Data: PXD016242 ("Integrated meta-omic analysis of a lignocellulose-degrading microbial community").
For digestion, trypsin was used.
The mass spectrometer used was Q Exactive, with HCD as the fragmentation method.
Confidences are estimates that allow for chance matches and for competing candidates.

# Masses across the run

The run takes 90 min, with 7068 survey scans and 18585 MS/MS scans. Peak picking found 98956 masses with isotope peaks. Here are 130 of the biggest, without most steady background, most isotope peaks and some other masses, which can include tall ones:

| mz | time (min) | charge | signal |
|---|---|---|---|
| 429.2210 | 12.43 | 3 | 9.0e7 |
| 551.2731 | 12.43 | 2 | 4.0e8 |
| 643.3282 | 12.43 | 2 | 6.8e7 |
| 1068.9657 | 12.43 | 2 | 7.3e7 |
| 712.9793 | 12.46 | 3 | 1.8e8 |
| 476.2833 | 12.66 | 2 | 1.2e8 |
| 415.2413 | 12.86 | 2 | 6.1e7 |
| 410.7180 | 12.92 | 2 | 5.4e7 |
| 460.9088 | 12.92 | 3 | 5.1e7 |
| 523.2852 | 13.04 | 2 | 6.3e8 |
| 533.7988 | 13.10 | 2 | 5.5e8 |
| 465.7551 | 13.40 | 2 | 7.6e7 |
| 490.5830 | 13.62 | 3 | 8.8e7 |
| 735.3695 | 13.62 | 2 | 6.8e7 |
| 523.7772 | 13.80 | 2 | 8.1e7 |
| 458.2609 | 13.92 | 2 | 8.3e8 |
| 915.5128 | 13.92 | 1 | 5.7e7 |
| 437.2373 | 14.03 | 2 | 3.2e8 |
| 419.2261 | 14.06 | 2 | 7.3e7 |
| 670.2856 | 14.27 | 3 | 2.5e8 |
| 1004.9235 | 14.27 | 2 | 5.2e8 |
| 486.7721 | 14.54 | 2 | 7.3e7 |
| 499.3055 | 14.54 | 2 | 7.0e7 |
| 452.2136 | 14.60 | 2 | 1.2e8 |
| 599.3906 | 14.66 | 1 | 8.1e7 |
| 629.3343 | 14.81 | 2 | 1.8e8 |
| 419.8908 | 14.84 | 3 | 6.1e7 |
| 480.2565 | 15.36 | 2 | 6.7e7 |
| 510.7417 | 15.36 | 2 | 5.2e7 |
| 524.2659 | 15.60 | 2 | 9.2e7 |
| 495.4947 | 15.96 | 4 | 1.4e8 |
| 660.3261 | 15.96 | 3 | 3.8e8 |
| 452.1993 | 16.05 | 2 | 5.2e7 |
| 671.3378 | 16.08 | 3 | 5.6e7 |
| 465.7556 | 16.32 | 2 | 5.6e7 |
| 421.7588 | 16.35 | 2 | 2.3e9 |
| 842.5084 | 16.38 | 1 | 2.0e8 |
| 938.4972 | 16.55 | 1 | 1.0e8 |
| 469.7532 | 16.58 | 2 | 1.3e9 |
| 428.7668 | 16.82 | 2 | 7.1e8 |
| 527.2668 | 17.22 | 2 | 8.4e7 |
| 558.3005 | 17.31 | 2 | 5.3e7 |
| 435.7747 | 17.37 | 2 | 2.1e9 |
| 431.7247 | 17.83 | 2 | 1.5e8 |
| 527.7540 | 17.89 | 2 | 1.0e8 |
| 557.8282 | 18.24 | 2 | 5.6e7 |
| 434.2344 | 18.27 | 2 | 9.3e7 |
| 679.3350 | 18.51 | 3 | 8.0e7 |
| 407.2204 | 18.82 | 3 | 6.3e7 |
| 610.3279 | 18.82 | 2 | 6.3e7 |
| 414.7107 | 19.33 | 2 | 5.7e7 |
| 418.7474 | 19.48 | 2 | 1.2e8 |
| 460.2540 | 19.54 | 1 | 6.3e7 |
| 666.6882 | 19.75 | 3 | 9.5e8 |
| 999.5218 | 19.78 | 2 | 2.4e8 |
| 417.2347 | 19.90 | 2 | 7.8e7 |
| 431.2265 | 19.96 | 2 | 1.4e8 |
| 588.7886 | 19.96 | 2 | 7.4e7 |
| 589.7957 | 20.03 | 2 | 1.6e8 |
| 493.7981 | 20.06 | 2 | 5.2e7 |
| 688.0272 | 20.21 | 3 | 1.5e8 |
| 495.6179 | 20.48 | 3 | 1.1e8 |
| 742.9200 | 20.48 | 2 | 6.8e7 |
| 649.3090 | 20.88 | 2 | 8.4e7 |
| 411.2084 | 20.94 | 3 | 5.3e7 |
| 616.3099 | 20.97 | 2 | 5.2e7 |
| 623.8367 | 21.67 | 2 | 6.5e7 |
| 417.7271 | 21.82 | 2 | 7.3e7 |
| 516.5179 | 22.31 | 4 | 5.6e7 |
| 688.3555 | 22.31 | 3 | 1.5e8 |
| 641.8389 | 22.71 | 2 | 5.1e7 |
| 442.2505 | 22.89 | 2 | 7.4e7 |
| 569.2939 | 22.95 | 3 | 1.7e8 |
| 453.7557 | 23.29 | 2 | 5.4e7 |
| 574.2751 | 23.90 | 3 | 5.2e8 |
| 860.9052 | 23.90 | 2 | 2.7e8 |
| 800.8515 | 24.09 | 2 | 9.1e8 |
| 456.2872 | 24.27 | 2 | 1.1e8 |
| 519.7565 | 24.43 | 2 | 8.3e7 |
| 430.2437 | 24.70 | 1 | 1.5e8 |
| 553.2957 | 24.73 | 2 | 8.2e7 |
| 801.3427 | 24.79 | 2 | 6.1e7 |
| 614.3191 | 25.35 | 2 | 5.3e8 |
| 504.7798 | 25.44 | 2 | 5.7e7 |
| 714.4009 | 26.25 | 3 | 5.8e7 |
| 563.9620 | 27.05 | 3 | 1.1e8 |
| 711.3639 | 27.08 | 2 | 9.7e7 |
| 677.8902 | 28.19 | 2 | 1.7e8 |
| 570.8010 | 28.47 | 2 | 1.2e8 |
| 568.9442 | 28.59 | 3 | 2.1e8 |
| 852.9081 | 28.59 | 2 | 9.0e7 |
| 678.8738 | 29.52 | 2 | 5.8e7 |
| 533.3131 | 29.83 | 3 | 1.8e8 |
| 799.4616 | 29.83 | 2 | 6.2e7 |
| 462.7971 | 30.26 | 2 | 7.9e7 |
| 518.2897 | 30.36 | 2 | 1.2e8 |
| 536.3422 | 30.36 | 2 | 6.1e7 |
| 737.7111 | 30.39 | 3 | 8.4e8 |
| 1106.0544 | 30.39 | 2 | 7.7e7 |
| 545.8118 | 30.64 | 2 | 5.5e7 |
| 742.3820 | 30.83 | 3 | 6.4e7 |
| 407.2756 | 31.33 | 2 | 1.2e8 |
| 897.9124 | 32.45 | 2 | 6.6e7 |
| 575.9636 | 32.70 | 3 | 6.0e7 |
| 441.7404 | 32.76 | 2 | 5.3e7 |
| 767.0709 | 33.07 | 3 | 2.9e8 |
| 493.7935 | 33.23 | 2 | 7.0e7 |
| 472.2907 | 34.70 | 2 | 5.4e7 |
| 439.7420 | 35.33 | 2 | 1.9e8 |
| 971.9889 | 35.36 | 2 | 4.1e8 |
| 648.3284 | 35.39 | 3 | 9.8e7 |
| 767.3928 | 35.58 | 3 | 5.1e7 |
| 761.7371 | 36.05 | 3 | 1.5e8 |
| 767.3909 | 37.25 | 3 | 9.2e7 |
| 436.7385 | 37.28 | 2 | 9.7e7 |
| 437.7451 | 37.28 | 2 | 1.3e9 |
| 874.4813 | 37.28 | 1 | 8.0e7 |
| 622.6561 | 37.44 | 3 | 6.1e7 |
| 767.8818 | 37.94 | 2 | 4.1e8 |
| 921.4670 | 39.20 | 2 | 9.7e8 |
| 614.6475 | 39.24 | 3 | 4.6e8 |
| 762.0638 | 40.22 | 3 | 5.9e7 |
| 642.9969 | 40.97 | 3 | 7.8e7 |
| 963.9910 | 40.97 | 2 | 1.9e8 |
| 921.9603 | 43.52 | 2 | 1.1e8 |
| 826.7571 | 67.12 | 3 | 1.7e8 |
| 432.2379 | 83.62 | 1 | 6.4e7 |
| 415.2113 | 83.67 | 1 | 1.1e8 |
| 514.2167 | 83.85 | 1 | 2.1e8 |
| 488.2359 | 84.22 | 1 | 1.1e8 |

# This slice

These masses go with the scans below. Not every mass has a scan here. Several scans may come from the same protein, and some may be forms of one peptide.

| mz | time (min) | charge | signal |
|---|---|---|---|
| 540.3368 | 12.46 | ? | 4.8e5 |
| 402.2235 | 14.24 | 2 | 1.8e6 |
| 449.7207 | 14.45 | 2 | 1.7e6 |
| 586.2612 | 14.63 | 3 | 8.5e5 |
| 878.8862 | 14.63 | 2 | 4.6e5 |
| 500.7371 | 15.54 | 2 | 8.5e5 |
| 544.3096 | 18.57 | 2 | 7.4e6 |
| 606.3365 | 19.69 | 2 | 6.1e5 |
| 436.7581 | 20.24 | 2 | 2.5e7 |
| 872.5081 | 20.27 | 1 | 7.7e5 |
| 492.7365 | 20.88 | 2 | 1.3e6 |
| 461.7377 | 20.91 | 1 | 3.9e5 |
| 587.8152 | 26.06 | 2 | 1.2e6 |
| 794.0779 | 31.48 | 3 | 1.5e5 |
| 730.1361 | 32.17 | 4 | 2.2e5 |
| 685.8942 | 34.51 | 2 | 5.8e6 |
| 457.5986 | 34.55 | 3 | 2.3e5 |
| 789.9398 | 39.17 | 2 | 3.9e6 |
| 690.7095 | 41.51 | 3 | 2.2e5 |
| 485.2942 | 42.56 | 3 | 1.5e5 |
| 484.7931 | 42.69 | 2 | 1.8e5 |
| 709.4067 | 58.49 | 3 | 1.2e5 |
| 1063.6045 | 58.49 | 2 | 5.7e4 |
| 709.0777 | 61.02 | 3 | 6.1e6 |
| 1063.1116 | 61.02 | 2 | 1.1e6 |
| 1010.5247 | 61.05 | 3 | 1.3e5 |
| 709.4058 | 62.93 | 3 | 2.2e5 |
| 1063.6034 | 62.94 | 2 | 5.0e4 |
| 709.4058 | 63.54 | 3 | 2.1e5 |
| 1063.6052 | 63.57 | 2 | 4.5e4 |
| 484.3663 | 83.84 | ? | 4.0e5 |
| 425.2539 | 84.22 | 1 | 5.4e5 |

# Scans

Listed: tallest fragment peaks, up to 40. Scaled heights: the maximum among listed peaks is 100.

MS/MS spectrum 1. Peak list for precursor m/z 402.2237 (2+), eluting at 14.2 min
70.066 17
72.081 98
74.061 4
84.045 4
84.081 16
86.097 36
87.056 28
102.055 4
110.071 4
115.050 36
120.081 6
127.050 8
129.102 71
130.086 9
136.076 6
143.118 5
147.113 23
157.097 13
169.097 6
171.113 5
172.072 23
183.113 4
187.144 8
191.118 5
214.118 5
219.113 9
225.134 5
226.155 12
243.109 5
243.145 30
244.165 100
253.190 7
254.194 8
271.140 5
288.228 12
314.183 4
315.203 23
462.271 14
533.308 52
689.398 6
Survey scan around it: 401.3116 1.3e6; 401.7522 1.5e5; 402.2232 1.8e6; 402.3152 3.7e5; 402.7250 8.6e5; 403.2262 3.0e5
Peak identities:
  147.113 y1+
  244.165 y2+
  315.203 y3+
  462.271 y4+
  533.308 y5+
  689.398 y7+
  115.050 b2+
  172.072 b3+
  271.140 b4+
  129.102 y1-H2O+
  130.086 y1-NH3+
  226.155 y2-H2O+
  87.056 a2+
  243.145 a4+
  143.118 int VA-CO
  157.097 int GV
  169.097 int AP
  171.113 int VA
  191.118 int AF-CO
  214.118 int GGV
  219.113 int AF
  70.066 imm P
  72.081 imm V
  84.081 imm K-NH3
  120.081 imm F
Call: GGGVAFAPK (99%)
Protein: Large ribosomal subunit protein uL4 (rplD, L7VSK9, Thermoclostridium stercorarium)

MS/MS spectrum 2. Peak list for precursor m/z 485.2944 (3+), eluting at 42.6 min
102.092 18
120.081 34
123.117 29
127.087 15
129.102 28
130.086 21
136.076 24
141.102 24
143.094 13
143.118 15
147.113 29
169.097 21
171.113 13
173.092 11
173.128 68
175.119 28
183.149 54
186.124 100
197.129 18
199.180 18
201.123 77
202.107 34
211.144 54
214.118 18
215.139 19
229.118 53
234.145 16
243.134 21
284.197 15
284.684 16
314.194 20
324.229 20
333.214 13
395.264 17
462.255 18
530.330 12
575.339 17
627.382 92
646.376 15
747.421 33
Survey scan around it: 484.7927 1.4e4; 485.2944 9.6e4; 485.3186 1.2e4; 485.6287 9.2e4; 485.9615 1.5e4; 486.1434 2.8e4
Peak identities:
  147.113 y1+
  234.145 y2+
  333.214 y3+
  462.255 y4+
  575.339 y5+
  646.376 y6+
  747.421 y7+
  214.118 b2+
  129.102 y1-H2O+
  130.086 y1-NH3+
  186.124 a2+
  284.197 int IAV
  324.229 int PLI
  395.264 int PLIA
Call: NVPLIAVTALEVSK (99%)
Protein: SIS domain-containing protein (COPRO5265_1500, B5Y678, Coprothermobacter proteolyticus)

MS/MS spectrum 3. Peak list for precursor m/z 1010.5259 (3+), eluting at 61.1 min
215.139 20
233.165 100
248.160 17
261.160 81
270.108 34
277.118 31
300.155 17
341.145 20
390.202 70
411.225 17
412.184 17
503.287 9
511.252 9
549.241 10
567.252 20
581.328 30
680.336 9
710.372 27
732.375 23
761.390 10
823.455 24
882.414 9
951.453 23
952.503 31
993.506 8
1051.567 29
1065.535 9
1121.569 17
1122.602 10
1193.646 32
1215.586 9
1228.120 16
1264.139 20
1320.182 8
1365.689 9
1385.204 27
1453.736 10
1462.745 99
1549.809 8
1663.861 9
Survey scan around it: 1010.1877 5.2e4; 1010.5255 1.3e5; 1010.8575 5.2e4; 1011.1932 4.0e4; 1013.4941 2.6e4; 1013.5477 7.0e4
Peak identities:
  248.160 y2+
  411.225 y3+
  581.328 y5+
  710.372 y6+
  823.455 y7+
  952.503 y8+
  1051.567 y9+
  1122.602 y10+
  1193.646 y11+
  1365.689 y13+
  1462.745 y14+
  1228.120 y23++
  1320.182 y25++
  261.160 b2+
  390.202 b3+
  503.287 b4+
  1453.736 b13+
  1663.861 b15+
  233.165 a2+
  270.108 int PGD
  277.118 int FE
  300.155 int LAD
  341.145 int PGDA
  412.184 int PGDAA
  511.252 int PGDAAV
Call: LFELADVVLDNHSIPGDAAVEIEGLYTK with an M+1 precursor (98%)
Protein: SIS domain-containing protein (COPRO5265_1500, B5Y678, Coprothermobacter proteolyticus)

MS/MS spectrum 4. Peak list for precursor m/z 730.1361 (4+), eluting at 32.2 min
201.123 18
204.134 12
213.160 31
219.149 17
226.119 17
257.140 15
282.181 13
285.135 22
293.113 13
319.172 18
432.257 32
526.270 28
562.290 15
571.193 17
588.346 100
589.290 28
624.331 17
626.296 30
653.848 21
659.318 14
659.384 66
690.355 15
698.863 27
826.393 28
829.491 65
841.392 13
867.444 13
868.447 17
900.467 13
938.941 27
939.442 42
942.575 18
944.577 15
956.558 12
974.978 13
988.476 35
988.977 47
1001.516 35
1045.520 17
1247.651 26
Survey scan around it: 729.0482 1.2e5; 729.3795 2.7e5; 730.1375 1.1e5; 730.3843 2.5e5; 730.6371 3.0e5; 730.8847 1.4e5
Peak identities:
  319.172 y3+
  432.257 y4+
  588.346 y6+
  659.384 y7+
  829.491 y9+
  942.575 y10+
  285.135 b2+
  841.392 b7+
  526.270 b9++
  653.848 b12++
  826.393 b15++
  938.941 b17++
  626.296 b17+++
  988.476 b18++
  659.318 b18+++
  257.140 a2+
  201.123 int LS
  213.160 int VL
  226.119 int PQ
  282.181 int PIA
  939.442 b17++ 13C
  988.977 b18++ 13C
Call: HFANENKPIAAIC[+47.9847]HGPQVLVAAGVLSGR (35%)
Protein: Intracellular protease, PfpI family (Cthe_2996, A3DJR3, Acetivibrio thermocellus), if the peptide is right

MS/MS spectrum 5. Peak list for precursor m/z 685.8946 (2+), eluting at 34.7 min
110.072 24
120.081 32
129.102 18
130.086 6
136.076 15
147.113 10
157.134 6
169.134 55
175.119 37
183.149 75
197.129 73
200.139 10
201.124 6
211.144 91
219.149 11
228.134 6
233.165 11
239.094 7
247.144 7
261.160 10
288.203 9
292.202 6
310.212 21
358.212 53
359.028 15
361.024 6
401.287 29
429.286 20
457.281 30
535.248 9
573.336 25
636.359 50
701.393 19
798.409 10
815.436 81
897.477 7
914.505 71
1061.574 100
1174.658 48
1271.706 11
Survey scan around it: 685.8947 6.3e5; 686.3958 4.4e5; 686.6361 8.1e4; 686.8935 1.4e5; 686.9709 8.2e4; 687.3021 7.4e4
Peak identities:
  175.119 y1+
  288.203 y2+
  401.287 y3+
  573.336 y5+
  701.393 y6+
  815.436 y7+
  914.505 y8+
  1061.574 y9+
  1174.658 y10+
  1271.706 y11+
  636.359 y11++
  197.129 b2+
  310.212 b3+
  457.281 b4+
  798.409 y7-NH3+
  897.477 y8-NH3+
  292.202 b3-H2O+
  169.134 a2+
  429.286 a4+
  183.149 int PL-CO
  211.144 int PL
  219.149 int FV-CO
  233.165 int LF-CO
  247.144 int FV
  261.160 int LF
  358.212 int PLF
  120.081 imm F
Call: VPLFVNQGDIIR (99%)
Protein: Elongation factor P (efp, L7VLG2, Thermoclostridium stercorarium)

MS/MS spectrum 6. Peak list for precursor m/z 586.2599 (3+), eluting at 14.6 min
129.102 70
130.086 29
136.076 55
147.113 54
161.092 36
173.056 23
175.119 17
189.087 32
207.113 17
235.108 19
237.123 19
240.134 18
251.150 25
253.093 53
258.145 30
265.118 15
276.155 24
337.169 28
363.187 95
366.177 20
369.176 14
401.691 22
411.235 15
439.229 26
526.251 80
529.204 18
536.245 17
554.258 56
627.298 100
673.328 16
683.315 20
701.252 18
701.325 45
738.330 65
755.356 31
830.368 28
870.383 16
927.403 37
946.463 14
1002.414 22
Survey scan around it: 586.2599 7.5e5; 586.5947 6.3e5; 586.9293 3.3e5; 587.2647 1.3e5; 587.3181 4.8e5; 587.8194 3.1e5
Peak identities:
  147.113 y1+
  276.155 y2+
  363.187 y3+
  526.251 y4+
  627.298 y5+
  755.356 y6+
  870.383 y7+
  927.403 y8+
  189.087 b2+
  439.229 b4+
  554.258 b5+
  701.325 b6+
  830.368 b7+
  1002.414 b9+
  129.102 y1-H2O+
  130.086 y1-NH3+
  258.145 y2-H2O+
  738.330 y6-NH3+
  369.176 y6-H2O++
  536.245 b5-H2O+
  683.315 b6-H2O+
  161.092 a2+
  411.235 a4+
  673.328 a6+
  173.056 int GD
  237.123 int TY-CO
  251.150 int IH
  253.093 int HD
  265.118 int TY
  366.177 int IHD
  529.204 int HDFE
  136.076 imm Y
Call: TSIHDFEGDQTYSEK (99%)
Protein: Intracellular protease, PfpI family (Cthe_2996, A3DJR3, Acetivibrio thermocellus)

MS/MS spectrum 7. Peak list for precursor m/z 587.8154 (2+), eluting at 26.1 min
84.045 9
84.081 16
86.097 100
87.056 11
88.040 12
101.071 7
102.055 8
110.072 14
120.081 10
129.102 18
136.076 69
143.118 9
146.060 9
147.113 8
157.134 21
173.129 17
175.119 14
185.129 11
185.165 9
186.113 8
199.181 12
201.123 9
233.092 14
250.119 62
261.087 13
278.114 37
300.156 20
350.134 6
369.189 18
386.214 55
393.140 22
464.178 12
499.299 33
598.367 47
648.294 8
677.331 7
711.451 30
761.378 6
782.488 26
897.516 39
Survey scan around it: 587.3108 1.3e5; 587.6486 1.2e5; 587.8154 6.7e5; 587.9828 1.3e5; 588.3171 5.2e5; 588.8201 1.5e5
Peak identities:
  175.119 y1+
  386.214 y4+
  499.299 y5+
  598.367 y6+
  711.451 y7+
  782.488 y8+
  897.516 y9+
  278.114 b2+
  393.140 b3+
  464.178 b4+
  369.189 y4-NH3+
  261.087 b2-NH3+
  87.056 a1+
  250.119 a2+
  157.134 int AL-CO
  185.129 int AL
  300.156 int DAL
  350.134 int YDA
  86.097 imm L/I
  88.040 imm D
  136.076 imm Y
Call: NYDALVIPGGR (99%)
Protein: Intracellular protease, PfpI family (Cthe_2996, A3DJR3, Acetivibrio thermocellus)

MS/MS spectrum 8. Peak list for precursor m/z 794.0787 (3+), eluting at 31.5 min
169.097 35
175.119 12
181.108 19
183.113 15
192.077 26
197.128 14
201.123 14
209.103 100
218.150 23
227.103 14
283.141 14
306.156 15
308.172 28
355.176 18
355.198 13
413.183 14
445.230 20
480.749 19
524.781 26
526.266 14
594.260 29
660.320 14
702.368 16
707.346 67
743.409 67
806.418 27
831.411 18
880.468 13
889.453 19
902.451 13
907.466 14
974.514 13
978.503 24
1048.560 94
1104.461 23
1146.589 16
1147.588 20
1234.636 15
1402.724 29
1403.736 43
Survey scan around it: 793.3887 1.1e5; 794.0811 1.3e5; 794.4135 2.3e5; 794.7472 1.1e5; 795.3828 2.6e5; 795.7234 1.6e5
Peak identities:
  218.150 y2+
  743.409 y6+
  880.468 y7+
  1048.560 y9+
  524.781 y9++
  1234.636 y10+
  1402.724 y12+
  209.103 b2+
  308.172 b3+
  594.260 b6+
  707.346 b7+
  806.418 b8+
  907.466 b9+
  978.503 b10+
  1146.589 b12+
  201.123 y2-NH3+
  889.453 b9-H2O+
  445.230 b9-H2O++
  480.749 b10-H2O++
  181.108 a2+
  169.097 int AP
  227.103 int PE
  306.156 int PAH
  355.176 int PAW
  413.183 int PEW
  526.266 int PEWL
  1147.588 b12+ 13C
  1403.736 y12+ 13C
Call: AHVDGNLVTAPAWPAHPEWLAK (99%)
Protein: Intracellular protease, PfpI family (Cthe_2996, A3DJR3, Acetivibrio thermocellus)

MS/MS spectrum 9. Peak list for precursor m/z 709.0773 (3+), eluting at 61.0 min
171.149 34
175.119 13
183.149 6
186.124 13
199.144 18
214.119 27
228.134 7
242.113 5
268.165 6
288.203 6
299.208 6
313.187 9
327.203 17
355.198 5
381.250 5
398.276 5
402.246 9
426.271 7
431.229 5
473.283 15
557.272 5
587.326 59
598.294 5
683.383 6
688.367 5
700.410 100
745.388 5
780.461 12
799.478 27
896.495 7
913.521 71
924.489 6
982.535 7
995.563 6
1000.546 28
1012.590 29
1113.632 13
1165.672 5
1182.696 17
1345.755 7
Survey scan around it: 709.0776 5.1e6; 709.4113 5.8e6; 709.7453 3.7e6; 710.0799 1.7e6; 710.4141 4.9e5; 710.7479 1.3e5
Peak identities:
  175.119 y1+
  288.203 y2+
  402.246 y3+
  473.283 y4+
  587.326 y5+
  700.410 y6+
  799.478 y7+
  913.521 y8+
  1012.590 y9+
  1182.696 y11+
  1345.755 y12+
  199.144 b2+
  313.187 b4+
  426.271 b5+
  780.461 b9+
  1000.546 b11+
  1113.632 b12+
  683.383 y6-NH3+
  896.495 y8-NH3+
  995.563 y9-NH3+
  1165.672 y11-NH3+
  982.535 b11-H2O+
  171.149 a2+
  398.276 a5+
  186.124 int VN-CO
  214.119 int VN
  228.134 int LN
  242.113 int SGP
  268.165 int GPL
  327.203 int IVN
  355.198 int LSGP
  431.229 int GPLY
Call: VVGGLSGPLYGIVNVLNANIR (99%)
Protein: Large ribosomal subunit protein uL10 (rplJ, L7VLC4, Thermoclostridium stercorarium)

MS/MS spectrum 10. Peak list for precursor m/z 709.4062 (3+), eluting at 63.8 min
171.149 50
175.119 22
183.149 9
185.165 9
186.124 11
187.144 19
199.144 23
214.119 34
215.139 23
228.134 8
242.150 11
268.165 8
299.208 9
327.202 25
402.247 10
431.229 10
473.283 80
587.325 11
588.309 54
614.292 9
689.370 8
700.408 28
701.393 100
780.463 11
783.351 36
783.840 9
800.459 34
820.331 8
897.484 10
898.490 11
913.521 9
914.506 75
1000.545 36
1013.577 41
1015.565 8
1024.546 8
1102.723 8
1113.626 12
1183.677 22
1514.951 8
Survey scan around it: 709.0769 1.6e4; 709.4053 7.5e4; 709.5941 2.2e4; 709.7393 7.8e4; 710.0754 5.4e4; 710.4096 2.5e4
Against scan 9, the neutral mass is about 0.99 Da heavier. Shared peaks include that scan's b2+, b9+, b11+, b12+, y1+, y3+ and y4+. Moved by the same mass: scan 9's y5+ to 588.309, y6+ to 701.393, y7+ to 800.459, y8+ to 914.506, y9+ to 1013.577.
Peak identities:
  175.119 y1+
  402.247 y3+
  473.283 y4+
  588.309 y5+
  701.393 y6+
  800.459 y7+
  914.506 y8+
  1013.577 y9+
  1183.677 y11+
  199.144 b2+
  780.463 b9+
  1000.545 b11+
  1113.626 b12+
  897.484 y8-NH3+
  171.149 a2+
  186.124 int VN-CO
  214.119 int VN
  228.134 int NI
  268.165 int GPL
  327.202 int IVN
  431.229 int GPLY
  898.490 y8-NH3+ 13C
Call: VVGGLSGPLYGIVNVLN[+0.9840]ANIR (99%)
Protein: Large ribosomal subunit protein uL10 (rplJ, L7VLC4, Thermoclostridium stercorarium)

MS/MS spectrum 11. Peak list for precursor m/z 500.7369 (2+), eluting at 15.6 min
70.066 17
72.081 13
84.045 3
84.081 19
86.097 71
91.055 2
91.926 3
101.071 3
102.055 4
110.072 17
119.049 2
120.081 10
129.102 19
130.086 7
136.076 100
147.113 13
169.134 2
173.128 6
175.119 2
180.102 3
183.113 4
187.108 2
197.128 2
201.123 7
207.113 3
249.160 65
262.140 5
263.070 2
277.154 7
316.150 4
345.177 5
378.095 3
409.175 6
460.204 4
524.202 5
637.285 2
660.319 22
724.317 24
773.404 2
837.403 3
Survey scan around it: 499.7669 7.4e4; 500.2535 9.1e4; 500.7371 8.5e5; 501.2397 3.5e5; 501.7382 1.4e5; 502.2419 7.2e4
Peak identities:
  147.113 y1+
  262.140 y2+
  409.175 y3+
  524.202 y4+
  637.285 y5+
  724.317 y6+
  837.403 y7+
  277.154 b2+
  129.102 y1-H2O+
  130.086 y1-NH3+
  345.177 y3-CH4SO+
  460.204 y4-CH4SO+
  660.319 y6-CH4SO+
  773.404 y7-CH4SO+
  249.160 a2+
  173.128 int IS-CO
  183.113 int IS-H2O
  201.123 int IS
  263.070 int DM[+15.9949]
  316.150 int SLD
  378.095 int DM[+15.9949]D
  84.081 imm K-NH3
  86.097 imm L/I
  136.076 imm Y
Call: YISLDM[+15.9949]DK (99%)
Protein: Intracellular protease, PfpI family (Cthe_2996, A3DJR3, Acetivibrio thermocellus)

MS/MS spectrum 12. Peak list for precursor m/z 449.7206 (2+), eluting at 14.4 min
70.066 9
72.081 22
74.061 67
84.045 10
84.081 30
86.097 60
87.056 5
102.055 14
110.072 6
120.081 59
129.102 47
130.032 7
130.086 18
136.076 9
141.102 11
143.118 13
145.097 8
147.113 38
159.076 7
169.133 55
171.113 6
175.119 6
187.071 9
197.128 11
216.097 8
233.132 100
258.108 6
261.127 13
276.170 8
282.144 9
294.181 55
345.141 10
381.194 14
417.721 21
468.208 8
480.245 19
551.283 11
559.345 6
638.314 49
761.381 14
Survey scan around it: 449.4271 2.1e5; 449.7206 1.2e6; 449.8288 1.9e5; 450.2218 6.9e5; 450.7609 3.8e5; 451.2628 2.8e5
Peak identities:
  147.113 y1+
  294.181 y2+
  480.245 y4+
  551.283 y5+
  638.314 y6+
  261.127 b2+
  129.102 y1-H2O+
  130.086 y1-NH3+
  276.170 y2-H2O+
  197.128 b2-CH4SO+
  233.132 a2+
  417.721 prec-CH4SO++
  159.076 int SA
  187.071 int GE
  216.097 int SAG
  258.108 int AGE
  345.141 int SAGE
  84.045 imm E-H2O
  84.081 imm K-NH3
  86.097 imm L/I
  102.055 imm E
  120.081 imm F
Call: M[+15.9949]ISAGEFK (99%)
Protein: Elongation factor P (efp, L7VLG2, Thermoclostridium stercorarium)

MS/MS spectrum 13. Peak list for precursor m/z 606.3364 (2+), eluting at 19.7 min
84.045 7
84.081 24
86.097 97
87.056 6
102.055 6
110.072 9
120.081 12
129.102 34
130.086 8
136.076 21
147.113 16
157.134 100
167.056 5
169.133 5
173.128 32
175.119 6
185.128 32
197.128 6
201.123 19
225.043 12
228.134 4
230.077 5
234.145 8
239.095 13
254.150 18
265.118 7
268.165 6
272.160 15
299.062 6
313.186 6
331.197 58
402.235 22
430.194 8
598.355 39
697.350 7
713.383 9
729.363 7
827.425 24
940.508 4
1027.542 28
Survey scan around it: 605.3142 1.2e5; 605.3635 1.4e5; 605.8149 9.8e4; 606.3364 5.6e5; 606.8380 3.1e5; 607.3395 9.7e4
Peak identities:
  147.113 y1+
  234.145 y2+
  331.197 y3+
  402.235 y4+
  598.355 y6+
  713.383 y7+
  827.425 y8+
  940.508 y9+
  1027.542 y10+
  185.128 b2+
  272.160 b3+
  129.102 y1-H2O+
  130.086 y1-NH3+
  313.186 y3-H2O+
  254.150 b3-H2O+
  157.134 a2+
  169.133 int PV-CO
  173.128 int IS-CO
  197.128 int PV
  201.123 int IS
  228.134 int LN
  230.077 int ND
  268.165 int PVA
  430.194 int SLND
  84.081 imm K-NH3
  86.097 imm L/I
  87.056 imm N
Call: AISLNDPVAPSK (99%)
Protein: Large ribosomal subunit protein uL10 (rplJ, L7VLC4, Thermoclostridium stercorarium)

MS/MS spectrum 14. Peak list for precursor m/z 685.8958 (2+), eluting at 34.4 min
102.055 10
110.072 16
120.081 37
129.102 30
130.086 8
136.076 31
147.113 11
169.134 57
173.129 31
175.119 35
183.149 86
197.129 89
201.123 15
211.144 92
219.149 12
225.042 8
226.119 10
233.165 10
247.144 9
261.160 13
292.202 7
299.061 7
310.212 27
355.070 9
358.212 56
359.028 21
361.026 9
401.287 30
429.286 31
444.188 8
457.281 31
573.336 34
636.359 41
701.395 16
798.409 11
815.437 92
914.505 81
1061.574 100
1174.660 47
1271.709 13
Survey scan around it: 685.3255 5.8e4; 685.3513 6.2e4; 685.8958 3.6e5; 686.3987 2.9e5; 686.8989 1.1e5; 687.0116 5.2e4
The same precursor as scan 5 and at about the same time. Recurring here: that scan's y5+, y6+, y7+, y8+, y9+, y10+, y11+ and y11++.
Peak identities:
  175.119 y1+
  401.287 y3+
  573.336 y5+
  701.395 y6+
  815.437 y7+
  914.505 y8+
  1061.574 y9+
  1174.660 y10+
  1271.709 y11+
  636.359 y11++
  197.129 b2+
  310.212 b3+
  457.281 b4+
  798.409 y7-NH3+
  292.202 b3-H2O+
  169.134 a2+
  429.286 a4+
  183.149 int PL-CO
  211.144 int PL
  219.149 int FV-CO
  233.165 int LF-CO
  247.144 int FV
  261.160 int LF
  358.212 int PLF
  120.081 imm F
Call: VPLFVNQGDIIR (99%)
Protein: Elongation factor P (efp, L7VLG2, Thermoclostridium stercorarium)

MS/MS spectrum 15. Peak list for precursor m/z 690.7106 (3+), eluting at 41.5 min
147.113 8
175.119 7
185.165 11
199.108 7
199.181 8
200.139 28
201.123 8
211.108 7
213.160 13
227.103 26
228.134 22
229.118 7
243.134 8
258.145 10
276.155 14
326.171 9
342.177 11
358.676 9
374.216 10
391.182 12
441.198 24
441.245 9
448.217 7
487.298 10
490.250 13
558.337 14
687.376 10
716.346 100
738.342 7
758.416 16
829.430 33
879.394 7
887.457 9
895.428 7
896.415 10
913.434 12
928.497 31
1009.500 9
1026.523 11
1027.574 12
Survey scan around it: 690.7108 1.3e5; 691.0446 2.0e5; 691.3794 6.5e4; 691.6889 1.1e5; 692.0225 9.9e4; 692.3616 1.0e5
Peak identities:
  147.113 y1+
  276.155 y2+
  391.182 y3+
  490.250 y4+
  716.346 y6+
  358.676 y6++
  829.430 y7+
  928.497 y8+
  1027.574 y9+
  228.134 b2+
  258.145 y2-H2O+
  211.108 b2-NH3+
  200.139 a2+
  185.165 int LV-CO
  199.108 int PE-CO
  201.123 int EV-CO
  213.160 int LV
  227.103 int PE
  229.118 int EV
  326.171 int PEV
  441.198 int PEVD
Call: NLKVADESALVVLPEVDEK with an M+2 precursor (90%) / N[+0.9840]LKVADESALVVLPEVDEK with an M+1 precursor (10%)
Deamidation and a 13C precursor both add about 1 Da.
Protein: Large ribosomal subunit protein uL4 (rplD, L7VSK9, Thermoclostridium stercorarium)

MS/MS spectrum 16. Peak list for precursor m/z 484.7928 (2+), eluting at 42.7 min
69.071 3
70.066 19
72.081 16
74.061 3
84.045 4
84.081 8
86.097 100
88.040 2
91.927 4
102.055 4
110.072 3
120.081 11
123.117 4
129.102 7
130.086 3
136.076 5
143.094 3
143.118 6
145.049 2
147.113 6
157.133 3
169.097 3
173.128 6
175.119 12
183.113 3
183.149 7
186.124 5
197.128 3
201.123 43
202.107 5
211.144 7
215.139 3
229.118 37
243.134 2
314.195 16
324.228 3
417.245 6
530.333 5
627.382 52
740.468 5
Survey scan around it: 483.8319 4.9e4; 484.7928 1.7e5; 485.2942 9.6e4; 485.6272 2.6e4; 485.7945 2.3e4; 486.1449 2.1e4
Peak identities:
  175.119 y1+
  417.245 y3+
  530.333 y4+
  627.382 y5+
  314.195 y5++
  740.468 y6+
  229.118 b2+
  88.040 a1+
  201.123 a2+
  183.149 int IP-CO
  211.144 int IP
  215.139 int LE-CO
  243.134 int LE
  324.228 int LIP
  70.066 imm P
  84.045 imm E-H2O
  86.097 imm L/I
  102.055 imm E
Call: DLIPLLER (85%)
Protein: SIS domain-containing protein (COPRO5265_1500, B5Y678, Coprothermobacter proteolyticus)

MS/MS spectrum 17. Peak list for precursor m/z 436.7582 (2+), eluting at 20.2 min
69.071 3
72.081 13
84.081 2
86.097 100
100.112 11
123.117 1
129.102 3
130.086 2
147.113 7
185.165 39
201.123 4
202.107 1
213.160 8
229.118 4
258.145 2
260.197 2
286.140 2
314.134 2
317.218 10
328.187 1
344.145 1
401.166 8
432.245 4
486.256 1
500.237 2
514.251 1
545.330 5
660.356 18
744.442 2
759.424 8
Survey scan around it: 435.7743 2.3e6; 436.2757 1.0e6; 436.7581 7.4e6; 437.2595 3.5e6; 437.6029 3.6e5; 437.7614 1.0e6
Peak identities:
  147.113 y1+
  260.197 y2+
  317.218 y3+
  432.245 y4+
  545.330 y5+
  660.356 y6+
  759.424 y7+
  213.160 b2+
  328.187 b3+
  129.102 y1-H2O+
  130.086 y1-NH3+
  185.165 a2+
  201.123 int DI-CO
  229.118 int DI
  286.140 int IN[+0.9840]G
  344.145 int DIN[+0.9840]
  401.166 int DIN[+0.9840]G
  72.081 imm V
  84.081 imm K-NH3
  86.097 imm L/I
Call: IVDIN[+0.9840]GIK (98%)
Protein: Large ribosomal subunit protein uL10 (rplJ, L7VLC4, Thermoclostridium stercorarium)

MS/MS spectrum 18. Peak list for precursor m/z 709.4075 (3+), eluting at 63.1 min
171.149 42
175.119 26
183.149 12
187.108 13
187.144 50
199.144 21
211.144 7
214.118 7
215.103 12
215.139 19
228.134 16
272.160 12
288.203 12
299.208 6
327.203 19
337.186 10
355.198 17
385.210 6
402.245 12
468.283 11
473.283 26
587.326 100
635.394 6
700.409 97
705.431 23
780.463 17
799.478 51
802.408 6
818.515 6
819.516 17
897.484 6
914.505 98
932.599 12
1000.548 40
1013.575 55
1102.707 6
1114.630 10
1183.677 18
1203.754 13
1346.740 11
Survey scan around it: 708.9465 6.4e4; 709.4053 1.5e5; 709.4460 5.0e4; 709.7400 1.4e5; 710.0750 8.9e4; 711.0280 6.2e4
Same precursor as scan 10. A modification may sit on another residue here, which would move the fragments between the two sites. Shared peaks include that scan's b9+, b11+, y1+, y3+, y4+, y8+, y9+ and y11+.
Peak identities:
  175.119 y1+
  288.203 y2+
  402.245 y3+
  473.283 y4+
  587.326 y5+
  700.409 y6+
  799.478 y7+
  914.505 y8+
  1013.575 y9+
  1183.677 y11+
  1346.740 y12+
  199.144 b2+
  780.463 b9+
  1000.548 b11+
  897.484 y8-NH3+
  171.149 a2+
  183.149 int PL-CO
  187.108 int VN[+0.9840]-CO
  211.144 int PL
  214.118 int VGG
  215.103 int VN[+0.9840]
  228.134 int LN
  327.203 int VLN
  355.198 int LSGP
  385.210 int GIVN[+0.9840]
Call: VVGGLSGPLYGIVN[+0.9840]VLNANIR (99%)
Protein: Large ribosomal subunit protein uL10 (rplJ, L7VLC4, Thermoclostridium stercorarium)

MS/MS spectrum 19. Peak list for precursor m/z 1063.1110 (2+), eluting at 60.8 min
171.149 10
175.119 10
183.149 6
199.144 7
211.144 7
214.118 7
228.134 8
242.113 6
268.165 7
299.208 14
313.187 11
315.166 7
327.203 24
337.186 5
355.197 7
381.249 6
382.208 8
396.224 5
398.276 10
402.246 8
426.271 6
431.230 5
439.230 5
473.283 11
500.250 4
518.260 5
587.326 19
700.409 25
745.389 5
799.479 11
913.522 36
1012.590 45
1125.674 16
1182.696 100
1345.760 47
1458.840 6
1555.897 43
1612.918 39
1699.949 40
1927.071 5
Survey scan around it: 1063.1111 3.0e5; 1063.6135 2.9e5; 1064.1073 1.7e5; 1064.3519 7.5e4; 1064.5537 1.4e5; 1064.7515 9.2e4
Same neutral mass as scan 9, in a different charge state and at about the same time. Recurring here: scan 9's y4+, y5+, y6+, y7+, y8+, y9+, y11+ and y12+.
Peak identities:
  175.119 y1+
  402.246 y3+
  473.283 y4+
  587.326 y5+
  700.409 y6+
  799.479 y7+
  913.522 y8+
  1012.590 y9+
  1125.674 y10+
  1182.696 y11+
  1345.760 y12+
  1458.840 y13+
  1555.897 y14+
  1612.918 y15+
  1699.949 y16+
  1927.071 y19+
  199.144 b2+
  313.187 b4+
  426.271 b5+
  171.149 a2+
  398.276 a5+
  183.149 int PL-CO
  211.144 int PL
  214.118 int VN
  228.134 int LN
  242.113 int SGP
  268.165 int GPL
  315.166 int GGLS
  327.203 int IVN
  355.197 int LSGP
  431.230 int GPLY
Call: VVGGLSGPLYGIVNVLNANIR (99%)
Protein: Large ribosomal subunit protein uL10 (rplJ, L7VLC4, Thermoclostridium stercorarium)

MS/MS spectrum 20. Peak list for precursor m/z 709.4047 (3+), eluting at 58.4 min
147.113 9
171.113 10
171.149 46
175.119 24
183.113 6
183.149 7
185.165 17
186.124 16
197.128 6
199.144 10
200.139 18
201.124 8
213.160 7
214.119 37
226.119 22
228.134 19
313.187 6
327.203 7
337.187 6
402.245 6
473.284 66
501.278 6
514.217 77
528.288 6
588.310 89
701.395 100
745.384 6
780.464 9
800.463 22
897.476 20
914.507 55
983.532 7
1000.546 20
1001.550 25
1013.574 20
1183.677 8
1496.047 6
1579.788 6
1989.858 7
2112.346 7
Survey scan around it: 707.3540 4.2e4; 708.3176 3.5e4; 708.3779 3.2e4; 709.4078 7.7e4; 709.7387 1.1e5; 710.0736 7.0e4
Same precursor as scan 10, but 5 min earlier. Recurring here: that scan's y3+, y4+, y5+, y6+, y7+, y8+, y9+ and y11+.
Peak identities:
  175.119 y1+
  402.245 y3+
  473.284 y4+
  588.310 y5+
  701.395 y6+
  800.463 y7+
  914.507 y8+
  1013.574 y9+
  1183.677 y11+
  199.144 b2+
  313.187 b4+
  780.464 b9+
  1000.546 b11+
  897.476 y8-NH3+
  171.149 a2+
  171.113 int GL
  183.113 int LS-H2O
  185.165 int IV-CO
  186.124 int VN-CO
  200.139 int NI-CO
  201.124 int LS
  213.160 int IV
  214.119 int VN
  228.134 int NI
  327.203 int IVN
  1001.550 b11+ 13C
Call: VVGGLSGPLYGIVNVLN[+0.9840]ANIR (99%)
Protein: Large ribosomal subunit protein uL10 (rplJ, L7VLC4, Thermoclostridium stercorarium)

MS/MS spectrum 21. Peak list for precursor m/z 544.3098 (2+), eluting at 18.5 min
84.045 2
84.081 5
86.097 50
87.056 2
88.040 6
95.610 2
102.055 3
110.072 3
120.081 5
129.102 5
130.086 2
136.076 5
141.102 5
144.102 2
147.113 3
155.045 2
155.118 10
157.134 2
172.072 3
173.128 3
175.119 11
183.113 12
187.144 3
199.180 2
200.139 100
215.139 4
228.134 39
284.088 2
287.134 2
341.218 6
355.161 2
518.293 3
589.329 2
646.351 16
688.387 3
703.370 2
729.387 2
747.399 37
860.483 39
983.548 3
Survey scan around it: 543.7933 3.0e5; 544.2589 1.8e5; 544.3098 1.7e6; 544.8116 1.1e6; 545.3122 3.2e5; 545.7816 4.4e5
Peak identities:
  175.119 y1+
  518.293 y4+
  589.329 y5+
  646.351 y6+
  747.399 y7+
  860.483 y8+
  228.134 b2+
  341.218 b3+
  287.134 y2-NH3+
  729.387 y7-H2O+
  87.056 a1+
  200.139 a2+
  187.144 int IT-CO
  215.139 int IT
  84.045 imm E-H2O
  86.097 imm L/I
  102.055 imm E
Call: NLITGATIER (99%)
Protein: Elongation factor P (efp, L7VLG2, Thermoclostridium stercorarium)

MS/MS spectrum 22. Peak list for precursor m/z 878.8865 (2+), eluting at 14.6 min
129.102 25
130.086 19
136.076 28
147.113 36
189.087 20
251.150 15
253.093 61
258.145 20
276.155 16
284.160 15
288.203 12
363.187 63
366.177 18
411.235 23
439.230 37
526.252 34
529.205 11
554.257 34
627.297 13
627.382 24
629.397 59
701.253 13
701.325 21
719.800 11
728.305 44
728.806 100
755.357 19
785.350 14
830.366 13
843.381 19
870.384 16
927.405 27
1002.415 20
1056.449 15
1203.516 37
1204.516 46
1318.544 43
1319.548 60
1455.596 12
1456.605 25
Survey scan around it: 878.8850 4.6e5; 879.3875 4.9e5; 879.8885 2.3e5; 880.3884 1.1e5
Same neutral mass as scan 6, at another charge and at about the same time. Recurring here: that scan's y1+, y2+, y3+, y4+, y5+, y6+, y7+ and y8+.
Peak identities:
  147.113 y1+
  276.155 y2+
  363.187 y3+
  526.252 y4+
  627.297 y5+
  755.357 y6+
  870.384 y7+
  927.405 y8+
  1056.449 y9+
  1203.516 y10+
  1318.544 y11+
  1455.596 y12+
  728.305 y12++
  189.087 b2+
  439.230 b4+
  554.257 b5+
  701.325 b6+
  830.366 b7+
  1002.415 b9+
  129.102 y1-H2O+
  130.086 y1-NH3+
  258.145 y2-H2O+
  284.160 b3-H2O+
  411.235 a4+
  251.150 int IH
  253.093 int HD
  366.177 int IHD
  529.205 int HDFE
  136.076 imm Y
  1204.516 y10+ 13C
  1319.548 y11+ 13C
Call: TSIHDFEGDQTYSEK (99%)
Protein: Intracellular protease, PfpI family (Cthe_2996, A3DJR3, Acetivibrio thermocellus)

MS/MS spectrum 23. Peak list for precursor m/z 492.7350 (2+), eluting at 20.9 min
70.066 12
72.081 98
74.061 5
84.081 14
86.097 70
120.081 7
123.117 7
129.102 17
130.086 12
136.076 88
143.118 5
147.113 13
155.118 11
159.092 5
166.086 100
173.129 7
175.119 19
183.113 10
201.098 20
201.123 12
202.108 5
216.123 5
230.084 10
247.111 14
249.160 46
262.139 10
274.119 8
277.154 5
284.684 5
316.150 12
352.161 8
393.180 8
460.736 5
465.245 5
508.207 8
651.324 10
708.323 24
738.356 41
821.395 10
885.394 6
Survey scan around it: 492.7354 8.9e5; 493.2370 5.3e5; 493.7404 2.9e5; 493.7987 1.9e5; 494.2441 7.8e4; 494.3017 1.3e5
Relative to scan 11, the neutral mass is about 16.00 Da lighter. The peaks in common include scan 11's b2+, y1+ and y2+. Shifted by that mass: scan 11's y3+ to 393.180, y4+ to 508.207, y6+ to 708.323.
Peak identities:
  147.113 y1+
  262.139 y2+
  393.180 y3+
  508.207 y4+
  708.323 y6+
  277.154 b2+
  129.102 y1-H2O+
  130.086 y1-NH3+
  249.160 a2+
  316.150 int SLD
  84.081 imm K-NH3
  86.097 imm L/I
  136.076 imm Y
Call: YISLDMDK (90%)
Protein: Intracellular protease, PfpI family (Cthe_2996, A3DJR3, Acetivibrio thermocellus)

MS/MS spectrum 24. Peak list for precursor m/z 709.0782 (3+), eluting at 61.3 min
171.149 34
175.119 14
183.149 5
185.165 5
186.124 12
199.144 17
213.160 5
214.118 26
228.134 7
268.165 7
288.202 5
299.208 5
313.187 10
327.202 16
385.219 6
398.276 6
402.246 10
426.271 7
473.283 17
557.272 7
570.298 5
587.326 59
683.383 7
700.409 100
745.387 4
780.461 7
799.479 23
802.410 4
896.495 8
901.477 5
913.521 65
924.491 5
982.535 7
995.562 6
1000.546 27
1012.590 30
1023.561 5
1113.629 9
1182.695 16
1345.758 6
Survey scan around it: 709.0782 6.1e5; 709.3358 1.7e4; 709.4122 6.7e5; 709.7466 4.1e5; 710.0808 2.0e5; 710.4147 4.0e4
The same precursor as scan 9 and at about the same time. Shared peaks include scan 9's y4+, y5+, y6+, y7+, y8+, y9+, y11+ and y12+.
Peak identities:
  175.119 y1+
  288.202 y2+
  402.246 y3+
  473.283 y4+
  587.326 y5+
  700.409 y6+
  799.479 y7+
  913.521 y8+
  1012.590 y9+
  1182.695 y11+
  1345.758 y12+
  199.144 b2+
  313.187 b4+
  426.271 b5+
  780.461 b9+
  1000.546 b11+
  1113.629 b12+
  385.219 y3-NH3+
  570.298 y5-NH3+
  683.383 y6-NH3+
  896.495 y8-NH3+
  995.562 y9-NH3+
  982.535 b11-H2O+
  171.149 a2+
  398.276 a5+
  185.165 int IV-CO
  186.124 int VN-CO
  213.160 int IV
  214.118 int VN
  228.134 int LN
  268.165 int GPL
  327.202 int IVN
Call: VVGGLSGPLYGIVNVLNANIR (99%)
Protein: Large ribosomal subunit protein uL10 (rplJ, L7VLC4, Thermoclostridium stercorarium)

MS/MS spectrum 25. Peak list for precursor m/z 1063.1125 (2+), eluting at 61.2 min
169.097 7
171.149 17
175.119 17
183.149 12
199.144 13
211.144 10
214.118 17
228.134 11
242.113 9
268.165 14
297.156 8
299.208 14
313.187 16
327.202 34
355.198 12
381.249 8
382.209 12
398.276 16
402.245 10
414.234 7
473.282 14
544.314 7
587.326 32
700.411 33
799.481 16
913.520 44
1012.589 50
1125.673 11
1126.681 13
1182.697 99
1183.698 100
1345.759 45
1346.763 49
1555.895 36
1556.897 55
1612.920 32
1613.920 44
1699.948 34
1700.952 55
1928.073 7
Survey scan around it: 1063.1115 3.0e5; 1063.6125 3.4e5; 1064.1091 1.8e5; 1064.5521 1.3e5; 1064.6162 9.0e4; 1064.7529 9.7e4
The same neutral mass as scan 9, in a different charge state and at about the same time. Recurring here: scan 9's y4+, y5+, y6+, y7+, y8+, y9+, y11+ and y12+.
Peak identities:
  175.119 y1+
  402.245 y3+
  473.282 y4+
  587.326 y5+
  700.411 y6+
  799.481 y7+
  913.520 y8+
  1012.589 y9+
  1125.673 y10+
  1182.697 y11+
  1345.759 y12+
  1555.895 y14+
  1612.920 y15+
  1699.948 y16+
  199.144 b2+
  313.187 b4+
  171.149 a2+
  183.149 int PL-CO
  211.144 int PL
  214.118 int VN
  228.134 int LN
  242.113 int SGP
  268.165 int GPL
  327.202 int IVN
  355.198 int LSGP
  544.314 int PLYGI
  1126.681 y10+ 13C
  1183.698 y11+ 13C
  1346.763 y12+ 13C
  1556.897 y14+ 13C
  1613.920 y15+ 13C
  1700.952 y16+ 13C
Call: VVGGLSGPLYGIVNVLNANIR (99%)
Protein: Large ribosomal subunit protein uL10 (rplJ, L7VLC4, Thermoclostridium stercorarium)

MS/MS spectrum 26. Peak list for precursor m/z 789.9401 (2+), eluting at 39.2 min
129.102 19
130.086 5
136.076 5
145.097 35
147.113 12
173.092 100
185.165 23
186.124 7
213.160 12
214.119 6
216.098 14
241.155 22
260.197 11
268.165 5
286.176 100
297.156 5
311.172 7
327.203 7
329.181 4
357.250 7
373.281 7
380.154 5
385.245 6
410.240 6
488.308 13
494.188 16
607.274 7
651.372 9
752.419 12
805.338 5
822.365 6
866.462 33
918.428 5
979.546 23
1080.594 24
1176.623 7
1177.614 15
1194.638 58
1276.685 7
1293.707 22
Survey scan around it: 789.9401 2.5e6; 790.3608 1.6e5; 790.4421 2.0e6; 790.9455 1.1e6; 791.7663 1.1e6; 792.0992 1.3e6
Peak identities:
  147.113 y1+
  260.197 y2+
  373.281 y3+
  488.308 y4+
  651.372 y5+
  752.419 y6+
  866.462 y7+
  979.546 y8+
  1080.594 y9+
  1194.638 y10+
  1293.707 y11+
  173.092 b2+
  286.176 b3+
  385.245 b4+
  129.102 y1-H2O+
  130.086 y1-NH3+
  1176.623 y10-H2O+
  1177.614 y10-NH3+
  1276.685 y11-NH3+
  268.165 b3-H2O+
  145.097 a2+
  357.250 a4+
  185.165 int LV-CO
  186.124 int VN-CO
  213.160 int LV
  214.119 int VN
  216.098 int NT
  311.172 int NTI-H2O
  327.203 int LVN
  329.181 int NTI
  494.188 int NTYD
  136.076 imm Y
Call: TALVNTINTYDILK (99%)
Protein: Large ribosomal subunit protein uL4 (rplD, L7VSK9, Thermoclostridium stercorarium)

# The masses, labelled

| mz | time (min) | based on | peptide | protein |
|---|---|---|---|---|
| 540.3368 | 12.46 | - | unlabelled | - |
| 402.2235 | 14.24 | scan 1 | GGGVAFAPK | rplD |
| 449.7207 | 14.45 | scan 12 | M[+15.9949]ISAGEFK | efp |
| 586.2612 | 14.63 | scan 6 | TSIHDFEGDQTYSEK | Intracellular protease, PfpI family (A3DJR3) |
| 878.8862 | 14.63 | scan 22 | TSIHDFEGDQTYSEK | Intracellular protease, PfpI family (A3DJR3) |
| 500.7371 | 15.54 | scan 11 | YISLDM[+15.9949]DK | Intracellular protease, PfpI family (A3DJR3) |
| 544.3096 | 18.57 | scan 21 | NLITGATIER | efp |
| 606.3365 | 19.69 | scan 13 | AISLNDPVAPSK | rplJ |
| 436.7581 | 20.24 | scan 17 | IVDIN[+0.9840]GIK | rplJ |
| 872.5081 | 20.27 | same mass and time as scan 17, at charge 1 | IVDIN[+0.9840]GIK | rplJ |
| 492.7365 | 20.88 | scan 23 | YISLDMDK | Intracellular protease, PfpI family (A3DJR3) |
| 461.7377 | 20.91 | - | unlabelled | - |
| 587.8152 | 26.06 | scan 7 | NYDALVIPGGR | Intracellular protease, PfpI family (A3DJR3) |
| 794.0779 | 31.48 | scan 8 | AHVDGNLVTAPAWPAHPEWLAK | Intracellular protease, PfpI family (A3DJR3) |
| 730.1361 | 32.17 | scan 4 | HFANENKPIAAIC[+47.9847]HGPQVLVAAGVLSGR (only a guess) | Intracellular protease, PfpI family (A3DJR3), if the peptide is right |
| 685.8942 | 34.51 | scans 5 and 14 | VPLFVNQGDIIR | efp |
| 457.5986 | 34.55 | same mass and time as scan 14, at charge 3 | VPLFVNQGDIIR | efp |
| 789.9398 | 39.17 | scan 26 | TALVNTINTYDILK | rplD |
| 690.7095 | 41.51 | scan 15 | NLKVADESALVVLPEVDEK with an M+2 precursor | rplD |
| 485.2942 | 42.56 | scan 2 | NVPLIAVTALEVSK | SIS domain-containing protein (B5Y678) |
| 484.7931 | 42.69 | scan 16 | DLIPLLER | SIS domain-containing protein (B5Y678) |
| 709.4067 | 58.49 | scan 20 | VVGGLSGPLYGIVNVLN[+0.9840]ANIR | rplJ |
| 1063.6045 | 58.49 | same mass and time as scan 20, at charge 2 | VVGGLSGPLYGIVNVLN[+0.9840]ANIR | rplJ |
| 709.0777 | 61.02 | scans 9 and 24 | VVGGLSGPLYGIVNVLNANIR | rplJ |
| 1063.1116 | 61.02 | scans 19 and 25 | VVGGLSGPLYGIVNVLNANIR | rplJ |
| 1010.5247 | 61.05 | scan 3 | LFELADVVLDNHSIPGDAAVEIEGLYTK with an M+1 precursor | SIS domain-containing protein (B5Y678) |
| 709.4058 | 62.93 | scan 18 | VVGGLSGPLYGIVN[+0.9840]VLNANIR | rplJ |
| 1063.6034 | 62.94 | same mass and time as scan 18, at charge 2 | VVGGLSGPLYGIVN[+0.9840]VLNANIR | rplJ |
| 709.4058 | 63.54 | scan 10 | VVGGLSGPLYGIVNVLN[+0.9840]ANIR | rplJ |
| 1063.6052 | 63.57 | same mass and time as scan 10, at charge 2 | VVGGLSGPLYGIVNVLN[+0.9840]ANIR | rplJ |
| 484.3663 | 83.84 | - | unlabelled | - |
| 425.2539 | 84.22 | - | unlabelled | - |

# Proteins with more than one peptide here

- Scans 1, 15 and 26: 3 peptides of Large ribosomal subunit protein uL4 (rplD, L7VSK9, Thermoclostridium stercorarium). These scans cover residues 85-93, 145-163 and 176-189 of its 208 residues.
- Scans 2, 3 and 16: 3 peptides of SIS domain-containing protein (COPRO5265_1500, B5Y678, Coprothermobacter proteolyticus). These scans cover residues 9-16, 119-132 and 144-171 of its 236 residues.
- Scans 5, 12, 14 and 21: 3 peptides of Elongation factor P (efp, L7VLG2, Thermoclostridium stercorarium). These scans cover residues 1-8, 43-52 and 162-173 of its 185 residues.
- Scans 6, 7, 8, 11, 22 and 23: 4 peptides of Intracellular protease, PfpI family (Cthe_2996, A3DJR3, Acetivibrio thermocellus). These scans cover residues 47-61, 79-89 and 152-181 of its 192 residues. Scan 4 may belong here too.
- Scans 9, 10, 13, 17, 18, 19, 20, 24 and 25: 3 peptides of Large ribosomal subunit protein uL10 (rplJ, L7VLC4, Thermoclostridium stercorarium). These scans cover residues 112-123, 146-153 and 168-188 of its 205 residues.